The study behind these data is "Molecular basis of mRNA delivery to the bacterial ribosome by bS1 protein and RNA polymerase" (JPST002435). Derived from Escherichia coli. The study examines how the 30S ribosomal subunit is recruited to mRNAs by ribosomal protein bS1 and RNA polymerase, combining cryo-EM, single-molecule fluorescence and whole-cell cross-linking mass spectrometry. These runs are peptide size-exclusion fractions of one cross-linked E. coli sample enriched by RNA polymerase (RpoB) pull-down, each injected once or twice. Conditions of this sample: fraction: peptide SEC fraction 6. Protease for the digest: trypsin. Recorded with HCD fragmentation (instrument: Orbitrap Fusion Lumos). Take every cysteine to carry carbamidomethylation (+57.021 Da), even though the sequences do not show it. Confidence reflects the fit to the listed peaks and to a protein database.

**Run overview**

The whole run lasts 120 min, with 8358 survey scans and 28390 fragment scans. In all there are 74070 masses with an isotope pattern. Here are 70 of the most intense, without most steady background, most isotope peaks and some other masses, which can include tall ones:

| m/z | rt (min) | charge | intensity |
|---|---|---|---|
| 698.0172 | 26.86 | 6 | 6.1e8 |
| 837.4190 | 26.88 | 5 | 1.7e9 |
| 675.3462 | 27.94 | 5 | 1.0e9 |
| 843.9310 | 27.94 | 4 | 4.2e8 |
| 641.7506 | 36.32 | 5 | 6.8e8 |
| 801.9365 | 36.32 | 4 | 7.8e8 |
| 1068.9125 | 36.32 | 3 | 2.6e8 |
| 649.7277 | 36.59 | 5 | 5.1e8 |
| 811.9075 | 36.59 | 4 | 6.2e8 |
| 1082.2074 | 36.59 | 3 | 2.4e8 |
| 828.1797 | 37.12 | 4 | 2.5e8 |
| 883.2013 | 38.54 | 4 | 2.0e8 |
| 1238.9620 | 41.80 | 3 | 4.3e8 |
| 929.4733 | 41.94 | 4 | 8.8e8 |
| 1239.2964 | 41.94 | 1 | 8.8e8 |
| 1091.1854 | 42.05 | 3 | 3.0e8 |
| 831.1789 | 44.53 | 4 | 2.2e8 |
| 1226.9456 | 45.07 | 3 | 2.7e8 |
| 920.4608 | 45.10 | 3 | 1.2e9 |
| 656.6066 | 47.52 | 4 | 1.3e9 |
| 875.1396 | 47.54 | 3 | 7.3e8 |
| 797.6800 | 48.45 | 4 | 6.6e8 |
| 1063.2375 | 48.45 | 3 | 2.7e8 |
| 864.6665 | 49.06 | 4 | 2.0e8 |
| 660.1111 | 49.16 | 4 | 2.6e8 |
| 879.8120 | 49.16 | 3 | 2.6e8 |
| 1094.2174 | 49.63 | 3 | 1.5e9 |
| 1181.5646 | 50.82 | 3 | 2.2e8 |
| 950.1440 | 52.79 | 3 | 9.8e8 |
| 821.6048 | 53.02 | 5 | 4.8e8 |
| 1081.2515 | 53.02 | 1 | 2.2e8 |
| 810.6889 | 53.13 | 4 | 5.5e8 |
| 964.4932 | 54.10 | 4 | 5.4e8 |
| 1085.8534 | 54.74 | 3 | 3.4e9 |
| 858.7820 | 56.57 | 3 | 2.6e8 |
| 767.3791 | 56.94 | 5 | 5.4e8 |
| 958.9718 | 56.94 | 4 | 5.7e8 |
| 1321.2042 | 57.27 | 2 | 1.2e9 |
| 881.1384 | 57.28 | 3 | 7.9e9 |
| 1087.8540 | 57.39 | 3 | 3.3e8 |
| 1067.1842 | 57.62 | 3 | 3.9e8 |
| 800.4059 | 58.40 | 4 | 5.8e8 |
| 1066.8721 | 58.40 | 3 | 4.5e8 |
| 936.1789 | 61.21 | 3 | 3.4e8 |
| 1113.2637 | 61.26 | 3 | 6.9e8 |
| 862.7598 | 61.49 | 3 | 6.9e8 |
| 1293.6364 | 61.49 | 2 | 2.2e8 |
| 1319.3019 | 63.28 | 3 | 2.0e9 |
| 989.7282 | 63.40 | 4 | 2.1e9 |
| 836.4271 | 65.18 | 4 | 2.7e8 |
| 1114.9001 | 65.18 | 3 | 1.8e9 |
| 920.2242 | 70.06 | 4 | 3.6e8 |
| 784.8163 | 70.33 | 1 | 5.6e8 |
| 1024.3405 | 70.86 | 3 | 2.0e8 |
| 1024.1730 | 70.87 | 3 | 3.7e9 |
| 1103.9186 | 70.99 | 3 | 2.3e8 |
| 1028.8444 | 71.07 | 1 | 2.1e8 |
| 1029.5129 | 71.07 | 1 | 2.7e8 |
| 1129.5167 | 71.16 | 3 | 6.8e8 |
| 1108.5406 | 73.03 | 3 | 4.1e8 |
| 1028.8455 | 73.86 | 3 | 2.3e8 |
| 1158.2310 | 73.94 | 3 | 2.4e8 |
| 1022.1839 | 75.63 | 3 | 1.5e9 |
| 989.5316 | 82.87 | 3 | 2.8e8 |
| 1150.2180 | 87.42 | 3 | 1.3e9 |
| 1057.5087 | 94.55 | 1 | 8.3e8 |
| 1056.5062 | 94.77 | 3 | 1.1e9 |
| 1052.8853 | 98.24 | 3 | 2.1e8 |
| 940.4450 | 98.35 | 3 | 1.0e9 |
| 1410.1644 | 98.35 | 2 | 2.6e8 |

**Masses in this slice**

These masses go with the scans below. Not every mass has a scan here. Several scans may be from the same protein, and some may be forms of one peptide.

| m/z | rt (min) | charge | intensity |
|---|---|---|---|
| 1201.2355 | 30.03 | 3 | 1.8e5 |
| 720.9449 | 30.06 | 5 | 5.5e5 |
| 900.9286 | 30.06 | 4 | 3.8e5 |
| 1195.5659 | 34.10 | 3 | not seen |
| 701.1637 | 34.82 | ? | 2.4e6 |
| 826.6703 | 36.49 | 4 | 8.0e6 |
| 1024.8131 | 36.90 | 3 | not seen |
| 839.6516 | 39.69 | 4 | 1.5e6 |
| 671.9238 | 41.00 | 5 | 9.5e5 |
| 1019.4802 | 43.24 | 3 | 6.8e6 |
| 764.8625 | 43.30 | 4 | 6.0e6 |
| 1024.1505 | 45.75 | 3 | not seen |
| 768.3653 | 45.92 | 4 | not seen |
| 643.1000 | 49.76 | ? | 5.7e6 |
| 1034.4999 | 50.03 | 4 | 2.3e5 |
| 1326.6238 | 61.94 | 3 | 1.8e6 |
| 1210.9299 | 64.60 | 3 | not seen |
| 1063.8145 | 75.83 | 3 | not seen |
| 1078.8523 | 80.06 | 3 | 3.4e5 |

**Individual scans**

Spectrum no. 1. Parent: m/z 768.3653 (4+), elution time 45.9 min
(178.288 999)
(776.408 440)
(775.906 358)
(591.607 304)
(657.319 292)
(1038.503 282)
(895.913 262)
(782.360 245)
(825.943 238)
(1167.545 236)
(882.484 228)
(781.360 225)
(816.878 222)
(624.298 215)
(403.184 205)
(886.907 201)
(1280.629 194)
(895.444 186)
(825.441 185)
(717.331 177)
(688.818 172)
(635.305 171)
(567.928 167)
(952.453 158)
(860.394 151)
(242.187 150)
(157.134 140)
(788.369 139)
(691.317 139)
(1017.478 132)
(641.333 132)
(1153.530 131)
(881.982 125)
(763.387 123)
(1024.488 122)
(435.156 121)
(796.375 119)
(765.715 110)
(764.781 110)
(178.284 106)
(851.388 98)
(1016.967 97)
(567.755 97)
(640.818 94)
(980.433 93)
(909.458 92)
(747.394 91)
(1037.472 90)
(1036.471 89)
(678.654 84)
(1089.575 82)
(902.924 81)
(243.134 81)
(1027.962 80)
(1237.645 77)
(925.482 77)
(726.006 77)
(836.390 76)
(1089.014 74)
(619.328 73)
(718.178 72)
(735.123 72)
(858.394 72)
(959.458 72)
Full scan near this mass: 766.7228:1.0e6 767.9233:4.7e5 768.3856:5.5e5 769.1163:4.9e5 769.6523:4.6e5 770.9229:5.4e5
Likeliest peptide: unknown

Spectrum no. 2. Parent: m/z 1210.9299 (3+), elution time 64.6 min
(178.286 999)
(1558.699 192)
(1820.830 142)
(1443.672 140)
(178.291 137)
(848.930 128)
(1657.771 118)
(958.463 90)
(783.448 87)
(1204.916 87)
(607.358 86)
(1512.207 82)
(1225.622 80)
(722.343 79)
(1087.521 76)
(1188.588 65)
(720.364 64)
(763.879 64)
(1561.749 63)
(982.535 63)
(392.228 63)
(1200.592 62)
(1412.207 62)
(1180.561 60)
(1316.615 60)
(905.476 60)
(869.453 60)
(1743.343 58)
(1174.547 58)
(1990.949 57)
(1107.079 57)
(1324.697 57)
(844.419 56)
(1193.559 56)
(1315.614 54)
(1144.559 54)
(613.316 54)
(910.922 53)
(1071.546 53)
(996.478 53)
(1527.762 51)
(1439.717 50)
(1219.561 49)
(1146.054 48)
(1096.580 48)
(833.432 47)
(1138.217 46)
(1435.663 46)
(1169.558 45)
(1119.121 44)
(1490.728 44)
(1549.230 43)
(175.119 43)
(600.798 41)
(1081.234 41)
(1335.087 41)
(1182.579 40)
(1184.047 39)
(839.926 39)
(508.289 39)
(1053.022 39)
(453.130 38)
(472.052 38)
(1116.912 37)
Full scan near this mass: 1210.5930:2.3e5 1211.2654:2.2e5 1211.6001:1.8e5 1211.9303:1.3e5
Likeliest peptide: SLGIHVFDLNEVDSLGIYVDGADEINGHMQMIK picked at isotope +1 0.99
Assigned peaks:
508.289,b5
600.798,y10 2+
607.358,b6
613.316,b11 2+
720.364,b13 2+
722.343,y13 2+
763.879,b14 2+
839.926,b16-H2O 2+
844.419,y7
848.930,b16 2+
869.453,b8
905.476,b17 2+
910.922,y16 2+
958.463,y8
982.535,b9
1071.546,y9
1087.521,y20-NH3 2+
1096.580,b10
1182.579,y10-H2O
1200.592,y10
1204.916,p-NH3 3+
1225.622,b11
1315.614,y11
1316.615,y11 isotope
1324.697,b12
1439.717,b13
1443.672,y13
1490.728,b28 2+
1512.207,y27 2+
1558.699,y14
1561.749,y28 2+
1657.771,y15
1820.830,y16
1990.949,y18

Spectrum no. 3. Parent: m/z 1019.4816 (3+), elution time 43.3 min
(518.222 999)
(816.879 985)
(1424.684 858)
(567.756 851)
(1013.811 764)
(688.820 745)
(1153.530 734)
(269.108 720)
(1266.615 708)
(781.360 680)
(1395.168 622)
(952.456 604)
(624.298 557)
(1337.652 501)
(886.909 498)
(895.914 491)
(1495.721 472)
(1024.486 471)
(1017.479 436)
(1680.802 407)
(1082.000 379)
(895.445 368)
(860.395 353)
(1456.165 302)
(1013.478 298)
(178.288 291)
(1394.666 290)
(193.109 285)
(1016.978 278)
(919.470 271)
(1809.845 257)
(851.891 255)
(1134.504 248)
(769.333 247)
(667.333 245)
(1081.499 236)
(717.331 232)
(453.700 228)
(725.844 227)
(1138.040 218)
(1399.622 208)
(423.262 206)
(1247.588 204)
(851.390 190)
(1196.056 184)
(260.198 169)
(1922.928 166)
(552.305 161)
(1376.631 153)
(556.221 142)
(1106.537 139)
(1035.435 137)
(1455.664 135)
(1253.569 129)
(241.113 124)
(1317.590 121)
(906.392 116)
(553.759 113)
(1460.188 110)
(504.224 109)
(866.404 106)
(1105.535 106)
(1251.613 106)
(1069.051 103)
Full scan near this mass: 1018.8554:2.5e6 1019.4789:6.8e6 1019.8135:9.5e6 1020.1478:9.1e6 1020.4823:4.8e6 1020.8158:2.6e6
Likeliest peptide: HMTADAAAHEVIEGQASALEELDDEYLK 0.99
Assigned peaks:
241.113,a2
260.198,y2
269.108,b2
423.262,y3
453.700,b9 2+
518.222,b10 2+
552.305,y4
556.221,b5
567.756,b11 2+
624.298,b12 2+
667.333,y5
688.820,b13 2+
717.331,b14 2+
769.333,b8
781.360,b15 2+
816.879,b16 2+
851.390,b17-H2O 2+
851.891,b17-H2O 2+ isotope
860.395,b17 2+
886.909,b18-H2O 2+
895.445,y7
895.914,b18 2+
906.392,b9
952.456,b19 2+
1013.478,p-H2O 3+
1013.811,p-NH3 3+
1016.978,b20 2+
1017.479,b20 2+ isotope
1024.486,y8
1035.435,b10
1081.499,b21 2+
1082.000,b21 2+ isotope
1134.504,b11
1138.040,b22 2+
1153.530,y9
1247.588,b12
1266.615,y10
1317.590,b25 2+
1337.652,y11
1376.631,b13
1394.666,y26 2+
1395.168,y26 2+ isotope
1424.684,y12
1455.664,b27 2+
1456.165,b27 2+ isotope
1460.188,y27 2+
1495.721,y13
1680.802,y15
1809.845,y16
1922.928,y17

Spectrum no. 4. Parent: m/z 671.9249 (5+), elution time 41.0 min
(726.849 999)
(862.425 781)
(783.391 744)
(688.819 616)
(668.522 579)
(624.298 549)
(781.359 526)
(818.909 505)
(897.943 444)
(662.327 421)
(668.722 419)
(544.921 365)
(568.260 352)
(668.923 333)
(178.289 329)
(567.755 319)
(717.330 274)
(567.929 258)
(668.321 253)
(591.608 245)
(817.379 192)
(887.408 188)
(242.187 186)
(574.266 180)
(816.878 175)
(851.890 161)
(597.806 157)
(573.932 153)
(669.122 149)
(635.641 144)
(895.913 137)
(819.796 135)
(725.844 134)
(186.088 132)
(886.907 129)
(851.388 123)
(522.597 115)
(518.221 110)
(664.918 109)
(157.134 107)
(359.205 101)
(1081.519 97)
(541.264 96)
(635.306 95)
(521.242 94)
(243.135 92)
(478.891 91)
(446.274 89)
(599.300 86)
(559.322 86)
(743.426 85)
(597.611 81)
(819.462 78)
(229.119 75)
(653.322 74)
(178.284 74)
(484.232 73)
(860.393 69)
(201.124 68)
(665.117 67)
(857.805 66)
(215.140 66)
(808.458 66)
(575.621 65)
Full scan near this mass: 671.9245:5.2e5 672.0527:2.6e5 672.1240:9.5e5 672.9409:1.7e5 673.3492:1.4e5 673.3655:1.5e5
Likeliest peptide: HMTADAAAHEVIEGQASALEELDDEYLKE[+14.0157]R 0.25
Assigned peaks:
186.088,int GQ
201.124,int EV-CO
215.140,int IE-CO
229.119,int EV
242.187,int LK
243.135,int IE
446.274,y3
518.221,b10 2+
521.242,b15 3+
522.597,y12 3+
541.264,y8 2+
544.921,b16 3+
567.755,b11 2+
568.260,b11 2+ isotope
573.932,b17 3+
574.266,b17 3+ isotope
597.611,b18 3+
597.806,y9 2+
624.298,b12 2+
635.306,b19 3+
635.641,b19 3+ isotope
653.322,y10-H2O 2+
662.327,y10 2+
668.321,p-H2O 5+
668.522,p-NH3 5+
668.722,p-NH3 5+ isotope
668.923,p-NH3 5+ 2nd isotope
669.122,p-NH3 5+ 3rd isotope
688.819,b13 2+
717.330,b14 2+
726.849,y11 2+
781.359,b15 2+
783.391,y12 2+
816.878,b16 2+
817.379,b16 2+ isotope
818.909,y13 2+
851.388,b17-H2O 2+
851.890,b17-H2O 2+ isotope
860.393,b17 2+
862.425,y14 2+
886.907,b18-H2O 2+
887.408,b18-NH3 2+
895.913,b18 2+
897.943,y15 2+
1081.519,y8

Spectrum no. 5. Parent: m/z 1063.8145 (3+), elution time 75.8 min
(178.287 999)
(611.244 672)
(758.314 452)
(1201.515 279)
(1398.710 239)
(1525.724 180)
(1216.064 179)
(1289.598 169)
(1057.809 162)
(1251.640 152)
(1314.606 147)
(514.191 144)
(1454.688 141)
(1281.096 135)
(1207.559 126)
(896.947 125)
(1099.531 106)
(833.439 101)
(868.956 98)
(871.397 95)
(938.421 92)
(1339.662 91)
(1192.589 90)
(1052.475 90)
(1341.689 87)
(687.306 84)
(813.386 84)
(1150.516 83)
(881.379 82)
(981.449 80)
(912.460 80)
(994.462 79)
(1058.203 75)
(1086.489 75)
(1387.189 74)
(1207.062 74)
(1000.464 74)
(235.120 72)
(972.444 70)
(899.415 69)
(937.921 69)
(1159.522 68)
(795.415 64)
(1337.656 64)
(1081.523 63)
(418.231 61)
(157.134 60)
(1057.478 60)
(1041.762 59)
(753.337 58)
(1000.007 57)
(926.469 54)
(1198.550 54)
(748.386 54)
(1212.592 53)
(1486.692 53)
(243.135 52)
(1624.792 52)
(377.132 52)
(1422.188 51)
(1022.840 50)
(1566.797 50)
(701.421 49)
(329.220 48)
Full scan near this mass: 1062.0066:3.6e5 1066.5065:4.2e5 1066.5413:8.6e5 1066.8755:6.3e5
Likeliest peptide: IQEMHM[+15.9949]LTVNCLCDLIDNTLFPHQDD picked at isotope +1 0.55; IQEM[+15.9949]HMLTVNCLCDLIDNTLFPHQDD picked at isotope +1 0.40
Assigned peaks for the first candidate:
235.120,int PH
377.132,y3
514.191,y4
611.244,y5
687.306,b11 2+
758.314,y6
871.397,y7
881.379,b14 2+
899.415,b7
937.921,b15 2+
938.421,b15 2+ isotope
972.444,y8
994.462,b16 2+
1000.464,b8
1057.478,p-H2O 3+
1057.809,p-NH3 3+
1081.523,b9-H2O
1086.489,y9
1099.531,b9
1150.516,b19-H2O 2+
1159.522,b19 2+
1201.515,y10
1207.062,b20-H2O 2+
1207.559,b20-NH3 2+
1216.064,b20 2+
1281.096,b21-NH3 2+
1289.598,b21 2+
1314.606,y11
1486.692,b12

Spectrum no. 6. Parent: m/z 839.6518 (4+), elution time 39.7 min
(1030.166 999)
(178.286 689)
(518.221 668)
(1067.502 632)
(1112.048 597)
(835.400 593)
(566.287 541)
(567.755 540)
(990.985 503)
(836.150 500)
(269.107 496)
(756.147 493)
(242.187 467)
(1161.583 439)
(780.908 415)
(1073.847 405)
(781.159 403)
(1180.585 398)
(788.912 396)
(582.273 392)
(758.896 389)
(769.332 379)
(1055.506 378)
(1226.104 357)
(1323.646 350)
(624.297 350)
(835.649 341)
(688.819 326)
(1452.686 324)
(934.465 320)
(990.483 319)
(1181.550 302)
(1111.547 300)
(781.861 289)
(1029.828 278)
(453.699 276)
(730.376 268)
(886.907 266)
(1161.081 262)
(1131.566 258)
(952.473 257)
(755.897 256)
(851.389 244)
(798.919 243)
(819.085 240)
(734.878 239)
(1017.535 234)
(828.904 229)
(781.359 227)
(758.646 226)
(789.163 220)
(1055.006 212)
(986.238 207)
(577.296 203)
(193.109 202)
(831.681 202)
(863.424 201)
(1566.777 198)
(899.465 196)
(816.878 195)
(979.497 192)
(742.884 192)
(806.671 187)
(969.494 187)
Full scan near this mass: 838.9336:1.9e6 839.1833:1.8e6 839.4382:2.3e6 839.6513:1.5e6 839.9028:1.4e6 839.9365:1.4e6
Likeliest peptide: HMTADAAAHEVIEGQASALEE[+14.0157]LDDEYLKER 0.35
Assigned peaks:
269.107,b2
453.699,b9 2+
518.221,b10 2+
567.755,b11 2+
624.297,b12 2+
688.819,b13 2+
769.332,b8
781.359,b15 2+
781.861,b15 2+ isotope
816.878,b16 2+
835.400,p-NH3 4+
835.649,p-NH3 4+ isotope
851.389,b17-H2O 2+
886.907,b18-H2O 2+
934.465,y7-H2O
952.473,y7
990.483,y17 2+
990.985,y17 2+ isotope
1029.828,y28 3+
1055.006,y18 2+
1055.506,y18 2+ isotope
1067.502,y8
1111.547,y19 2+
1112.048,y19 2+ isotope
1161.081,y20 2+
1161.583,y20 2+ isotope
1180.585,y9
1323.646,y10
1452.686,y11

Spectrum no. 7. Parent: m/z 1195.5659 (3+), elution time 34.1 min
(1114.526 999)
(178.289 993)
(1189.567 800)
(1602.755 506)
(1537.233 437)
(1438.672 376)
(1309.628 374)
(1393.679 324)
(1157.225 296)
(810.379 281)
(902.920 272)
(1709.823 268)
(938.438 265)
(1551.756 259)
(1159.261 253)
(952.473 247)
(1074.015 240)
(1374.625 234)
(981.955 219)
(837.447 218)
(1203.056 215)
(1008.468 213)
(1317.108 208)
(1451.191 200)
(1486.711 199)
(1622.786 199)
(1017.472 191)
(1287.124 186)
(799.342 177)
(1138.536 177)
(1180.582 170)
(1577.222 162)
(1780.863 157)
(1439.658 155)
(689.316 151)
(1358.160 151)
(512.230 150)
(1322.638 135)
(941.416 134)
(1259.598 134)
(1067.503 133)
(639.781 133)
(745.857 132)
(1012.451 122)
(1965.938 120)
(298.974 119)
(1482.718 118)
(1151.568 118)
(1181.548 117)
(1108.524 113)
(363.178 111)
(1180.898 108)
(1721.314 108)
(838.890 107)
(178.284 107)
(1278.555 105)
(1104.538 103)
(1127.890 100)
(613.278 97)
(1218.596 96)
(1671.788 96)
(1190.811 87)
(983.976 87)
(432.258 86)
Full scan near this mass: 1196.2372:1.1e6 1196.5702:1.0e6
Likeliest peptide: DKHMTADAAAHEVIEGQASALEELDDEYLKER 0.99
Assigned peaks:
363.178,b3-H2O
432.258,y3
512.230,b4
613.278,b5
639.781,b12 2+
689.316,b13 2+
745.857,b14 2+
799.342,b7
810.379,b15 2+
837.447,y6
838.890,b16 2+
902.920,b17 2+
938.438,b18 2+
941.416,b9
952.473,y7
981.955,b19 2+
1008.468,b20-H2O 2+
1012.451,b10
1017.472,b20 2+
1067.503,y8
1074.015,b21 2+
1104.538,y19 2+
1114.526,y30 3+
1138.536,b22 2+
1157.225,y31 3+
1180.582,y9
1189.567,p-H2O 3+
1203.056,b23 2+
1218.596,y21 2+
1259.598,b24 2+
1278.555,b12
1287.124,y22 2+
1309.628,y10
1317.108,b25 2+
1322.638,y23 2+
1358.160,y24 2+
1374.625,b26 2+
1393.679,y25 2+
1438.672,y11
1451.191,y26 2+
1486.711,y27 2+
1537.233,y28 2+
1551.756,y12
1577.222,b29 2+
1602.755,y29 2+
1622.786,y13
1709.823,y14
1780.863,y15
1965.938,y17

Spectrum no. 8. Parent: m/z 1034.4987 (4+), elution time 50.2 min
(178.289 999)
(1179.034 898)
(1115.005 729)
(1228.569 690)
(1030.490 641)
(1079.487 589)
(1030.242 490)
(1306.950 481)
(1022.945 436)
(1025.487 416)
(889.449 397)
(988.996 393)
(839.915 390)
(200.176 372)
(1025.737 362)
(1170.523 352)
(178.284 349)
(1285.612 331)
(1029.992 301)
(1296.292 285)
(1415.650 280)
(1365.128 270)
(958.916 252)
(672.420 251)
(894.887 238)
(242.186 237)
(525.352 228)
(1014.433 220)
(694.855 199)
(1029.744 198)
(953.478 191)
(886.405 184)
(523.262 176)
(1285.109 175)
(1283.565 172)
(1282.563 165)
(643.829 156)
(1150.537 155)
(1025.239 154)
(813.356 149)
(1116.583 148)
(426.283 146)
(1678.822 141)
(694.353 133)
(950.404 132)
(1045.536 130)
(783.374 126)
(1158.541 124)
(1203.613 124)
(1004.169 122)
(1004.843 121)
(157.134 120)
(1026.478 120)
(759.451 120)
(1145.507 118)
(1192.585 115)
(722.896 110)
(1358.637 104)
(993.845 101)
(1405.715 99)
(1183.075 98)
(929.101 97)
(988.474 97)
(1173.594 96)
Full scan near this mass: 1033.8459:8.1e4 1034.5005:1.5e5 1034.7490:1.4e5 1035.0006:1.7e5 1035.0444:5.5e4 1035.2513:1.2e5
Likeliest peptide: RAVVVFSGGQDSTTCLVQALQQYDEVHCVTFDYGQR picked at isotope +1 0.98
Assigned peaks:
426.283,b4
523.262,y4
525.352,b5
643.829,b13-H2O 2+
672.420,b6
694.353,b14-H2O 2+
694.855,b14-H2O 2+ isotope
759.451,b7
783.374,b15 2+
813.356,y13 2+
839.915,b16 2+
886.405,y7
889.449,b17 2+
894.887,y14 2+
950.404,y15-NH3 2+
953.478,b18 2+
958.916,y15 2+
988.996,b19 2+
1014.433,y16-NH3 2+
1022.945,y16 2+
1029.744,p-H2O 4+
1029.992,p-NH3 4+
1030.242,p-NH3 4+ isotope
1030.490,p-NH3 4+ 2nd isotope
1045.536,b20 2+
1079.487,y17 2+
1115.005,y18 2+
1116.583,b11
1145.507,y9
1170.523,y19-NH3 2+
1173.594,b22 2+
1179.034,y19 2+
1203.613,b12
1228.569,y20 2+
1282.563,y10
1283.565,y10 isotope
1285.109,y21 2+
1285.612,y21 2+ isotope
1365.128,y22 2+
1405.715,b14
1415.650,y23 2+
1678.822,b16

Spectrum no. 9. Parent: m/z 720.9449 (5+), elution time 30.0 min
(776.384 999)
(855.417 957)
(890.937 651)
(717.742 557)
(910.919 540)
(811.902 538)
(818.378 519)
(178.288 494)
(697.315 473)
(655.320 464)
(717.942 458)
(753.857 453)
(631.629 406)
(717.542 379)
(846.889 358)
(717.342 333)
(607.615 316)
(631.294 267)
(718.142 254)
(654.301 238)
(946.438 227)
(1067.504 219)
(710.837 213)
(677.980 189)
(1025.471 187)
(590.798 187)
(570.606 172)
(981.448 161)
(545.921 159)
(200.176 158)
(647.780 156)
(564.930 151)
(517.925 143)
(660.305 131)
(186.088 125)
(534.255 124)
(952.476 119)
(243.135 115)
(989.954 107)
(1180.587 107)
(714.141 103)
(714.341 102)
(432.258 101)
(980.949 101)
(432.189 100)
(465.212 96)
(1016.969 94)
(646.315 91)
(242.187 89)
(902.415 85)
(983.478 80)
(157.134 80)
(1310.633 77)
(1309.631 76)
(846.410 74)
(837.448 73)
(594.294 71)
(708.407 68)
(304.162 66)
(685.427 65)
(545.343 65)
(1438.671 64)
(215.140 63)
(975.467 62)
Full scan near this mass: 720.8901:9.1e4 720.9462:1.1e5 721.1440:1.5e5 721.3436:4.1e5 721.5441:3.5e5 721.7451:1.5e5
Relative to scan 7, this peptide measures about 16.01 Da heavier. The peaks in common include scan 7's y3, y6, y7, y8, y9, y10 and y11. Shifted by that mass, divided by the ion's charge: that scan's b12 2+ to 647.780, b13 2+ to 697.315, b14 2+ to 753.857, b15 2+ to 818.378, b16 2+ to 846.889.
Likeliest peptide: DKHM[+15.9949]TADAAAHEVIEGQASALEELDDEYLKER 0.99
Assigned peaks:
186.088,int GQ
215.140,int IE-CO
242.187,int LK
243.135,int IE
304.162,y2
432.189,b12 3+
432.258,y3
465.212,b13 3+
517.925,y12 3+
534.255,y8 2+
545.343,y4
545.921,b15 3+
564.930,b16 3+
590.798,y9 2+
594.294,y15 3+
607.615,b17 3+
631.294,b18 3+
631.629,b18 3+ isotope
646.315,y10-H2O 2+
647.780,b12 2+
655.320,y10 2+
660.305,b19 3+
697.315,b13 2+
708.407,y5
710.837,y11-H2O 2+
717.342,p-H2O 5+
717.542,p-NH3 5+
717.742,p-NH3 5+ isotope
717.942,p-NH3 5+ 2nd isotope
718.142,p-NH3 5+ 3rd isotope
753.857,b14 2+
776.384,y12 2+
811.902,y13 2+
818.378,b15 2+
837.448,y6
846.410,y14-H2O 2+
846.889,b16 2+
855.417,y14 2+
890.937,y15 2+
910.919,b17 2+
946.438,b18 2+
952.476,y7
980.949,b19-H2O 2+
981.448,b19-NH3 2+
983.478,y17 2+
989.954,b19 2+
1025.471,b20 2+
1067.504,y8
1180.587,y9
1309.631,y10
1310.633,y10 isotope
1438.671,y11

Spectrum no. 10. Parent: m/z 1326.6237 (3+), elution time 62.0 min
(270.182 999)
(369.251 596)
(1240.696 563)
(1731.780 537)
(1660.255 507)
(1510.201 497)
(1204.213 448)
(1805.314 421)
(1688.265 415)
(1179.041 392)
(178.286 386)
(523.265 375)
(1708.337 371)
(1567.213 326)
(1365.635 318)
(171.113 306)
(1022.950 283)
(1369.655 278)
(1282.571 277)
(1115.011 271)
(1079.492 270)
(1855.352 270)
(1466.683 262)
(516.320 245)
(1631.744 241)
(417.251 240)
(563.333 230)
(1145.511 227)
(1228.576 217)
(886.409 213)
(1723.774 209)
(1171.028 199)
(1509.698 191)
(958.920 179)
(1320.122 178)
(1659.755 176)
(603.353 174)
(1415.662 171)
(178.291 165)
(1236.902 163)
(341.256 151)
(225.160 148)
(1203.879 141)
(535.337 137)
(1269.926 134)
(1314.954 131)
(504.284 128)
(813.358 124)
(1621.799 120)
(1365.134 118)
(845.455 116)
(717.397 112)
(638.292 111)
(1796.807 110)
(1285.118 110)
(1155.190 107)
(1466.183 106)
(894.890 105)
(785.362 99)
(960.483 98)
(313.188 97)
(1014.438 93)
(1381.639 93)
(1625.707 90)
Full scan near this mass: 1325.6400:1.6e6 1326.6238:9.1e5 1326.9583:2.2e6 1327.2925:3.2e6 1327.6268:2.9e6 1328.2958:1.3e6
Likeliest peptide: AVVVFSGGQDSTTCLVQALQQYDEVHCVTFDYGQR 0.99
Assigned peaks:
171.113,b2
270.182,b3
313.188,int QAL
341.256,a4
369.251,b4
516.320,b5
523.265,y4
603.353,b6
638.292,y5
717.397,b8
785.362,y6
813.358,y13 2+
845.455,b9
886.409,y7
894.890,y14 2+
958.920,y15 2+
960.483,b10
1014.438,y16-NH3 2+
1022.950,y16 2+
1079.492,y17 2+
1115.011,y18 2+
1145.511,y9
1179.041,y19 2+
1228.576,y20 2+
1236.902,y32 3+
1269.926,y33 3+
1282.571,y10
1285.118,y21 2+
1365.134,y22 2+
1365.635,y22 2+ isotope
1381.639,y11
1415.662,y23 2+
1466.183,y24 2+
1466.683,y24 2+ isotope
1509.698,y25 2+
1510.201,y25 2+ isotope
1567.213,y26 2+
1621.799,b16
1625.707,y13
1659.755,y28 2+
1660.255,y28 2+ isotope
1688.265,y29 2+
1731.780,y30 2+
1796.807,y31-NH3 2+
1805.314,y31 2+

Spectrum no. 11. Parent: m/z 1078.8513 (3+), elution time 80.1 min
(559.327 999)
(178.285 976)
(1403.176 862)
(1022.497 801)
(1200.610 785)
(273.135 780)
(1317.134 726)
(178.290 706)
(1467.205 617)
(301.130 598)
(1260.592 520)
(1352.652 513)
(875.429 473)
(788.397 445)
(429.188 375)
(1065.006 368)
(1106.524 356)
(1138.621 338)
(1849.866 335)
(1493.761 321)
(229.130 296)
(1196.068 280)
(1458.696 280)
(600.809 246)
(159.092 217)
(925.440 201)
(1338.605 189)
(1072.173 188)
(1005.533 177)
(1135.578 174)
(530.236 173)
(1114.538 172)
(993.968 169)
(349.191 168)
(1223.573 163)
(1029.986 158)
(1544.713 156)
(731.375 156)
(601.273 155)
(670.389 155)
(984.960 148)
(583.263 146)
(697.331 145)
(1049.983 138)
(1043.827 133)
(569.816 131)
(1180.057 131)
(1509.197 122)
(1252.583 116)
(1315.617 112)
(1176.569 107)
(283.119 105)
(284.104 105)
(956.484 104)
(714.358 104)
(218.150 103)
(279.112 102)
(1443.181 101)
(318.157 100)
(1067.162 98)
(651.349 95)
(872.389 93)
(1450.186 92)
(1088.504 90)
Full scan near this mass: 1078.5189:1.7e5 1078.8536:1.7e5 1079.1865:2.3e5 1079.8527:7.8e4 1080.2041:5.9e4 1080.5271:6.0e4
Likeliest peptide: NWQTALEYVAAHPELDEMIFSGGDPLMAK picked at isotope +1 0.99
Assigned peaks:
159.092,Imm-W
218.150,y2
273.135,a2
283.119,b2-H2O
284.104,b2-NH3
301.130,b2
349.191,y3
429.188,b3
530.236,b4
559.327,y5
583.263,b5-H2O
601.273,b5
697.331,b6-NH3
714.358,b6
731.375,y7
788.397,y8
875.429,y9
925.440,y17 2+
984.960,y18-H2O 2+
993.968,y18 2+
1022.497,y10
1049.983,b18 2+
1065.006,y20 2+
1088.504,b9-NH3
1106.524,b19 2+
1114.538,y21 2+
1135.578,y11
1176.569,b10
1180.057,b20 2+
1196.068,y22 2+
1223.573,b21 2+
1260.592,y23 2+
1317.134,y24 2+
1352.652,y25 2+
1403.176,y26 2+
1443.181,b26 2+
1458.696,y27-NH3 2+
1467.205,y27 2+
1849.866,y17

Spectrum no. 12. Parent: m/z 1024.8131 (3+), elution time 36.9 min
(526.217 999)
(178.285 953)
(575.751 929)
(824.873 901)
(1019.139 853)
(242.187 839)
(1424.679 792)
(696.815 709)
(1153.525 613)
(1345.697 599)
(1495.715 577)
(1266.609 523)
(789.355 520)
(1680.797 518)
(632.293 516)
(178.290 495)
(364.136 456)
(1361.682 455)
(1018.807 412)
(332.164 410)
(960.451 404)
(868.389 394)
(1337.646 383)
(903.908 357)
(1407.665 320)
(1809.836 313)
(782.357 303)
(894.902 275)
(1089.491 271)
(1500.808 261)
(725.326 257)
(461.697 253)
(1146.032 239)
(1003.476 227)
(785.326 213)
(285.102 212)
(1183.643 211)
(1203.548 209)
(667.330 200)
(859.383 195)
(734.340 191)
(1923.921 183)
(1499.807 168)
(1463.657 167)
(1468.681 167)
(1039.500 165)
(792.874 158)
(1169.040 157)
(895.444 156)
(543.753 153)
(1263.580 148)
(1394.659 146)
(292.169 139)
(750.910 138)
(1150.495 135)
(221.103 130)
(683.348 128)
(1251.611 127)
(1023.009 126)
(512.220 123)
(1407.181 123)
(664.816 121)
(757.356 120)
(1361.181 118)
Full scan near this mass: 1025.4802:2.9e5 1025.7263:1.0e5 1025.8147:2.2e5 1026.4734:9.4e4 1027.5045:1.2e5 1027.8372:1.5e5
Compared with scan 3, the neutral mass is about 15.99 Da heavier. Recurring here: scan 3's y9, y10, y11, y12, y13, y15, y16 and y26 2+. Shifted by that mass, divided by the ion's charge: that scan's b2 to 285.102, b8 to 785.326, b9 2+ to 461.697, b10 2+ to 526.217, b11 to 1150.495.
Likeliest peptide: HM[+15.9949]TADAAAHEVIEGQASALEELDDEYLK 0.99
Assigned peaks:
221.103,b2-CH4SO
242.187,y2-H2O
285.102,b2
461.697,b9 2+
526.217,b10 2+
575.751,b11 2+
632.293,b12 2+
667.330,y5
696.815,b13 2+
725.326,b14 2+
782.357,y6
785.326,b8
789.355,b15 2+
824.873,b16 2+
859.383,b17-H2O 2+
868.389,b17 2+
894.902,b18-H2O 2+
895.444,y7
903.908,b18 2+
960.451,b19 2+
1003.476,p-CH4SO 3+
1018.807,p-H2O 3+
1019.139,p-NH3 3+
1089.491,b21 2+
1146.032,b22 2+
1150.495,b11
1153.525,y9
1203.548,b23 2+
1263.580,b12
1266.609,y10
1337.646,y11
1394.659,y26 2+
1407.665,y12-NH3
1424.679,y12
1463.657,b27 2+
1495.715,y13
1680.797,y15
1809.836,y16

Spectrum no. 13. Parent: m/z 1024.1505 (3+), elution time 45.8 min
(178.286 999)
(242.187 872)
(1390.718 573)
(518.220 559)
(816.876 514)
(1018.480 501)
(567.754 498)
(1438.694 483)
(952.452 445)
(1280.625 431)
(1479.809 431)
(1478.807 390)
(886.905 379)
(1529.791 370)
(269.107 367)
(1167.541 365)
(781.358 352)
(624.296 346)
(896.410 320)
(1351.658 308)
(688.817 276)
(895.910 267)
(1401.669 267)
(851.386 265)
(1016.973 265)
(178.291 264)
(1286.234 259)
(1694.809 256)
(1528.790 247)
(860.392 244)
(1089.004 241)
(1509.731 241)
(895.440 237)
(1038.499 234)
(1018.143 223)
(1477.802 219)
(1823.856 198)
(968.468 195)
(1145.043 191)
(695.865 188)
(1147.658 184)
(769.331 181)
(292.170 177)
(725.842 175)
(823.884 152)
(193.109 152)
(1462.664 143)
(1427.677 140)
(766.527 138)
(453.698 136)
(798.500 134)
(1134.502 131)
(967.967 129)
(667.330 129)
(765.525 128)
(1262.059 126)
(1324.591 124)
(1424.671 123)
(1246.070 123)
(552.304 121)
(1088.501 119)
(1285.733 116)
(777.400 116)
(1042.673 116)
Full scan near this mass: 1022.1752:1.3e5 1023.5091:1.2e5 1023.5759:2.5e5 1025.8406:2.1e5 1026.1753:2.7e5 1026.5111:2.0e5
Relative to scan 3, the neutral mass is about 14.01 Da heavier. Recurring here: scan 3's b16 2+, b17 2+, b18 2+, b19 2+, b20 2+, y4, y5 and y7. Shifted by that mass, divided by the ion's charge: that scan's b21 2+ to 1088.501, b22 2+ to 1145.043, b25 2+ to 1324.591, b27 2+ to 1462.664, y8 to 1038.499.
Likeliest peptide: HMTADAAAHEVIEGQASALEE[+14.0157]LDDEYLK 0.90
Assigned peaks:
242.187,y2-H2O
269.107,b2
453.698,b9 2+
518.220,b10 2+
552.304,y4
567.754,b11 2+
624.296,b12 2+
667.330,y5
688.817,b13 2+
769.331,b8
781.358,b15 2+
816.876,b16 2+
851.386,b17-H2O 2+
860.392,b17 2+
886.905,b18-H2O 2+
895.440,y7
895.910,b18 2+
896.410,b18 2+ isotope
952.452,b19 2+
1016.973,b20 2+
1018.143,p-H2O 3+
1018.480,p-NH3 3+
1038.499,y8
1088.501,b21 2+
1089.004,b21 2+ isotope
1134.502,b11
1145.043,b22 2+
1167.541,y9
1280.625,y10
1324.591,b25 2+
1351.658,y11
1401.669,y26 2+
1438.694,y12
1462.664,b27 2+
1509.731,y13
1694.809,y15
1823.856,y16

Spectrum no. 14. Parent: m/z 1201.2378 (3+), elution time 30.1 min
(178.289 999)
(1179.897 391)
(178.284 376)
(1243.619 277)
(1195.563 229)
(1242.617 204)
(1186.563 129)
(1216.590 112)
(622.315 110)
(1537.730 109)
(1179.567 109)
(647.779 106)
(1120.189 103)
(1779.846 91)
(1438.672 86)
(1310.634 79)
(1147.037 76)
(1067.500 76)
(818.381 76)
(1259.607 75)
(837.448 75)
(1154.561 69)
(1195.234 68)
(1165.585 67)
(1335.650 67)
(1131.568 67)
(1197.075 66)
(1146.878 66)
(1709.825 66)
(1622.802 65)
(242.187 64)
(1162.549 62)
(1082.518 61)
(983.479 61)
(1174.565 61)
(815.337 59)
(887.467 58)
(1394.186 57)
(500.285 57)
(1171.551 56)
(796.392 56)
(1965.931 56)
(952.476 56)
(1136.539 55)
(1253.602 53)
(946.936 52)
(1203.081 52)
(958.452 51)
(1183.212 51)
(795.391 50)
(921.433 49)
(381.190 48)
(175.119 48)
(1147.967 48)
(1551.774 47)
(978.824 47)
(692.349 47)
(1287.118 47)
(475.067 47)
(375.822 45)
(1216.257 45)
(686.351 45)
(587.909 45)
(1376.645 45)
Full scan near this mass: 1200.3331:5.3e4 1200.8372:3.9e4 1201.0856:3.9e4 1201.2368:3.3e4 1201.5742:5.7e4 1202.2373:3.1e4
Likeliest peptide: DKHM[+15.9949]TADAAAHEVIEGQASALEELDDEYLKER picked at isotope +1 0.85
Assigned peaks:
175.119,y1
381.190,b3
647.779,b12 2+
815.337,b7
818.381,b15 2+
837.448,y6
952.476,y7
983.479,y17 2+
1067.500,y8
1179.567,p-CH4SO 3+
1179.897,p-CH4SO 3+ isotope
1195.234,p-NH3 3+
1195.563,p-NH3 3+ isotope
1287.118,y22 2+
1438.672,y11
1551.774,y12
1622.802,y13
1709.825,y14
1965.931,y17

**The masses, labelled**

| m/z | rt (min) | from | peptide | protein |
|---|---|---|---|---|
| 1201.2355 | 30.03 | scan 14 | DKHM[+15.9949]TADAAAHEVIEGQASALEELDDEYLKER picked at isotope +1 | ptsI |
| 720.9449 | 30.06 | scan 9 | DKHM[+15.9949]TADAAAHEVIEGQASALEELDDEYLKER | ptsI |
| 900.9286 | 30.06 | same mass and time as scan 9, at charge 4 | DKHM[+15.9949]TADAAAHEVIEGQASALEELDDEYLKER | ptsI |
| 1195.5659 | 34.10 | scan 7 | DKHMTADAAAHEVIEGQASALEELDDEYLKER | ptsI |
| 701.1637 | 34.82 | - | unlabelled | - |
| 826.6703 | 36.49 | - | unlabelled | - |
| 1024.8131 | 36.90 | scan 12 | HM[+15.9949]TADAAAHEVIEGQASALEELDDEYLK | ptsI |
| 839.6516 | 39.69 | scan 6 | HMTADAAAHEVIEGQASALEE[+14.0157]LDDEYLKER (only a guess) | ptsI, if the peptide is right |
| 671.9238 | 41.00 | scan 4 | HMTADAAAHEVIEGQASALEELDDEYLKE[+14.0157]R (only a guess) | ptsI, if the peptide is right |
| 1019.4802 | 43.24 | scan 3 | HMTADAAAHEVIEGQASALEELDDEYLK | ptsI |
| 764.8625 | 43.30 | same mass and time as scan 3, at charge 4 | HMTADAAAHEVIEGQASALEELDDEYLK | ptsI |
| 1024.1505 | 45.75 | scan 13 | HMTADAAAHEVIEGQASALEE[+14.0157]LDDEYLK | ptsI |
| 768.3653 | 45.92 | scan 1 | unlabelled | - |
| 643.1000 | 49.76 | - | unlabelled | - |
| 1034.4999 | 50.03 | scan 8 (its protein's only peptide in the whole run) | RAVVVFSGGQDSTTCLVQALQQYDEVHCVTFDYGQR picked at isotope +1 | queC (rests on one peptide) |
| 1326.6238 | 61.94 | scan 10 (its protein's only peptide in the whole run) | AVVVFSGGQDSTTCLVQALQQYDEVHCVTFDYGQR | queC (rests on one peptide) |
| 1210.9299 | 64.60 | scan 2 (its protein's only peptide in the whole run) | SLGIHVFDLNEVDSLGIYVDGADEINGHMQMIK picked at isotope +1 | rpiA (rests on one peptide) |
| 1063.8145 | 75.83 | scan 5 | IQEMHM[+15.9949]LTVNCLCDLIDNTLFPHQDD picked at isotope +1 (site uncertain) | diaA |
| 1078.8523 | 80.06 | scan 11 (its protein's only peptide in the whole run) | NWQTALEYVAAHPELDEMIFSGGDPLMAK picked at isotope +1 | epmB (rests on one peptide) |

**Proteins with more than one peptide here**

- Scans 3, 7, 9, 12, 13 and 14: 2 peptides of Phosphoenolpyruvate-protein phosphotransferase (ptsI, P08839). These scans cover residues 95-126 of its 575 residues. Scans 4 and 6 may belong here too.
- Scans 8 and 10: 2 peptides of 7-cyano-7-deazaguanine synthase (queC, Q8XE52). These scans cover residues 3-38 of its 231 residues.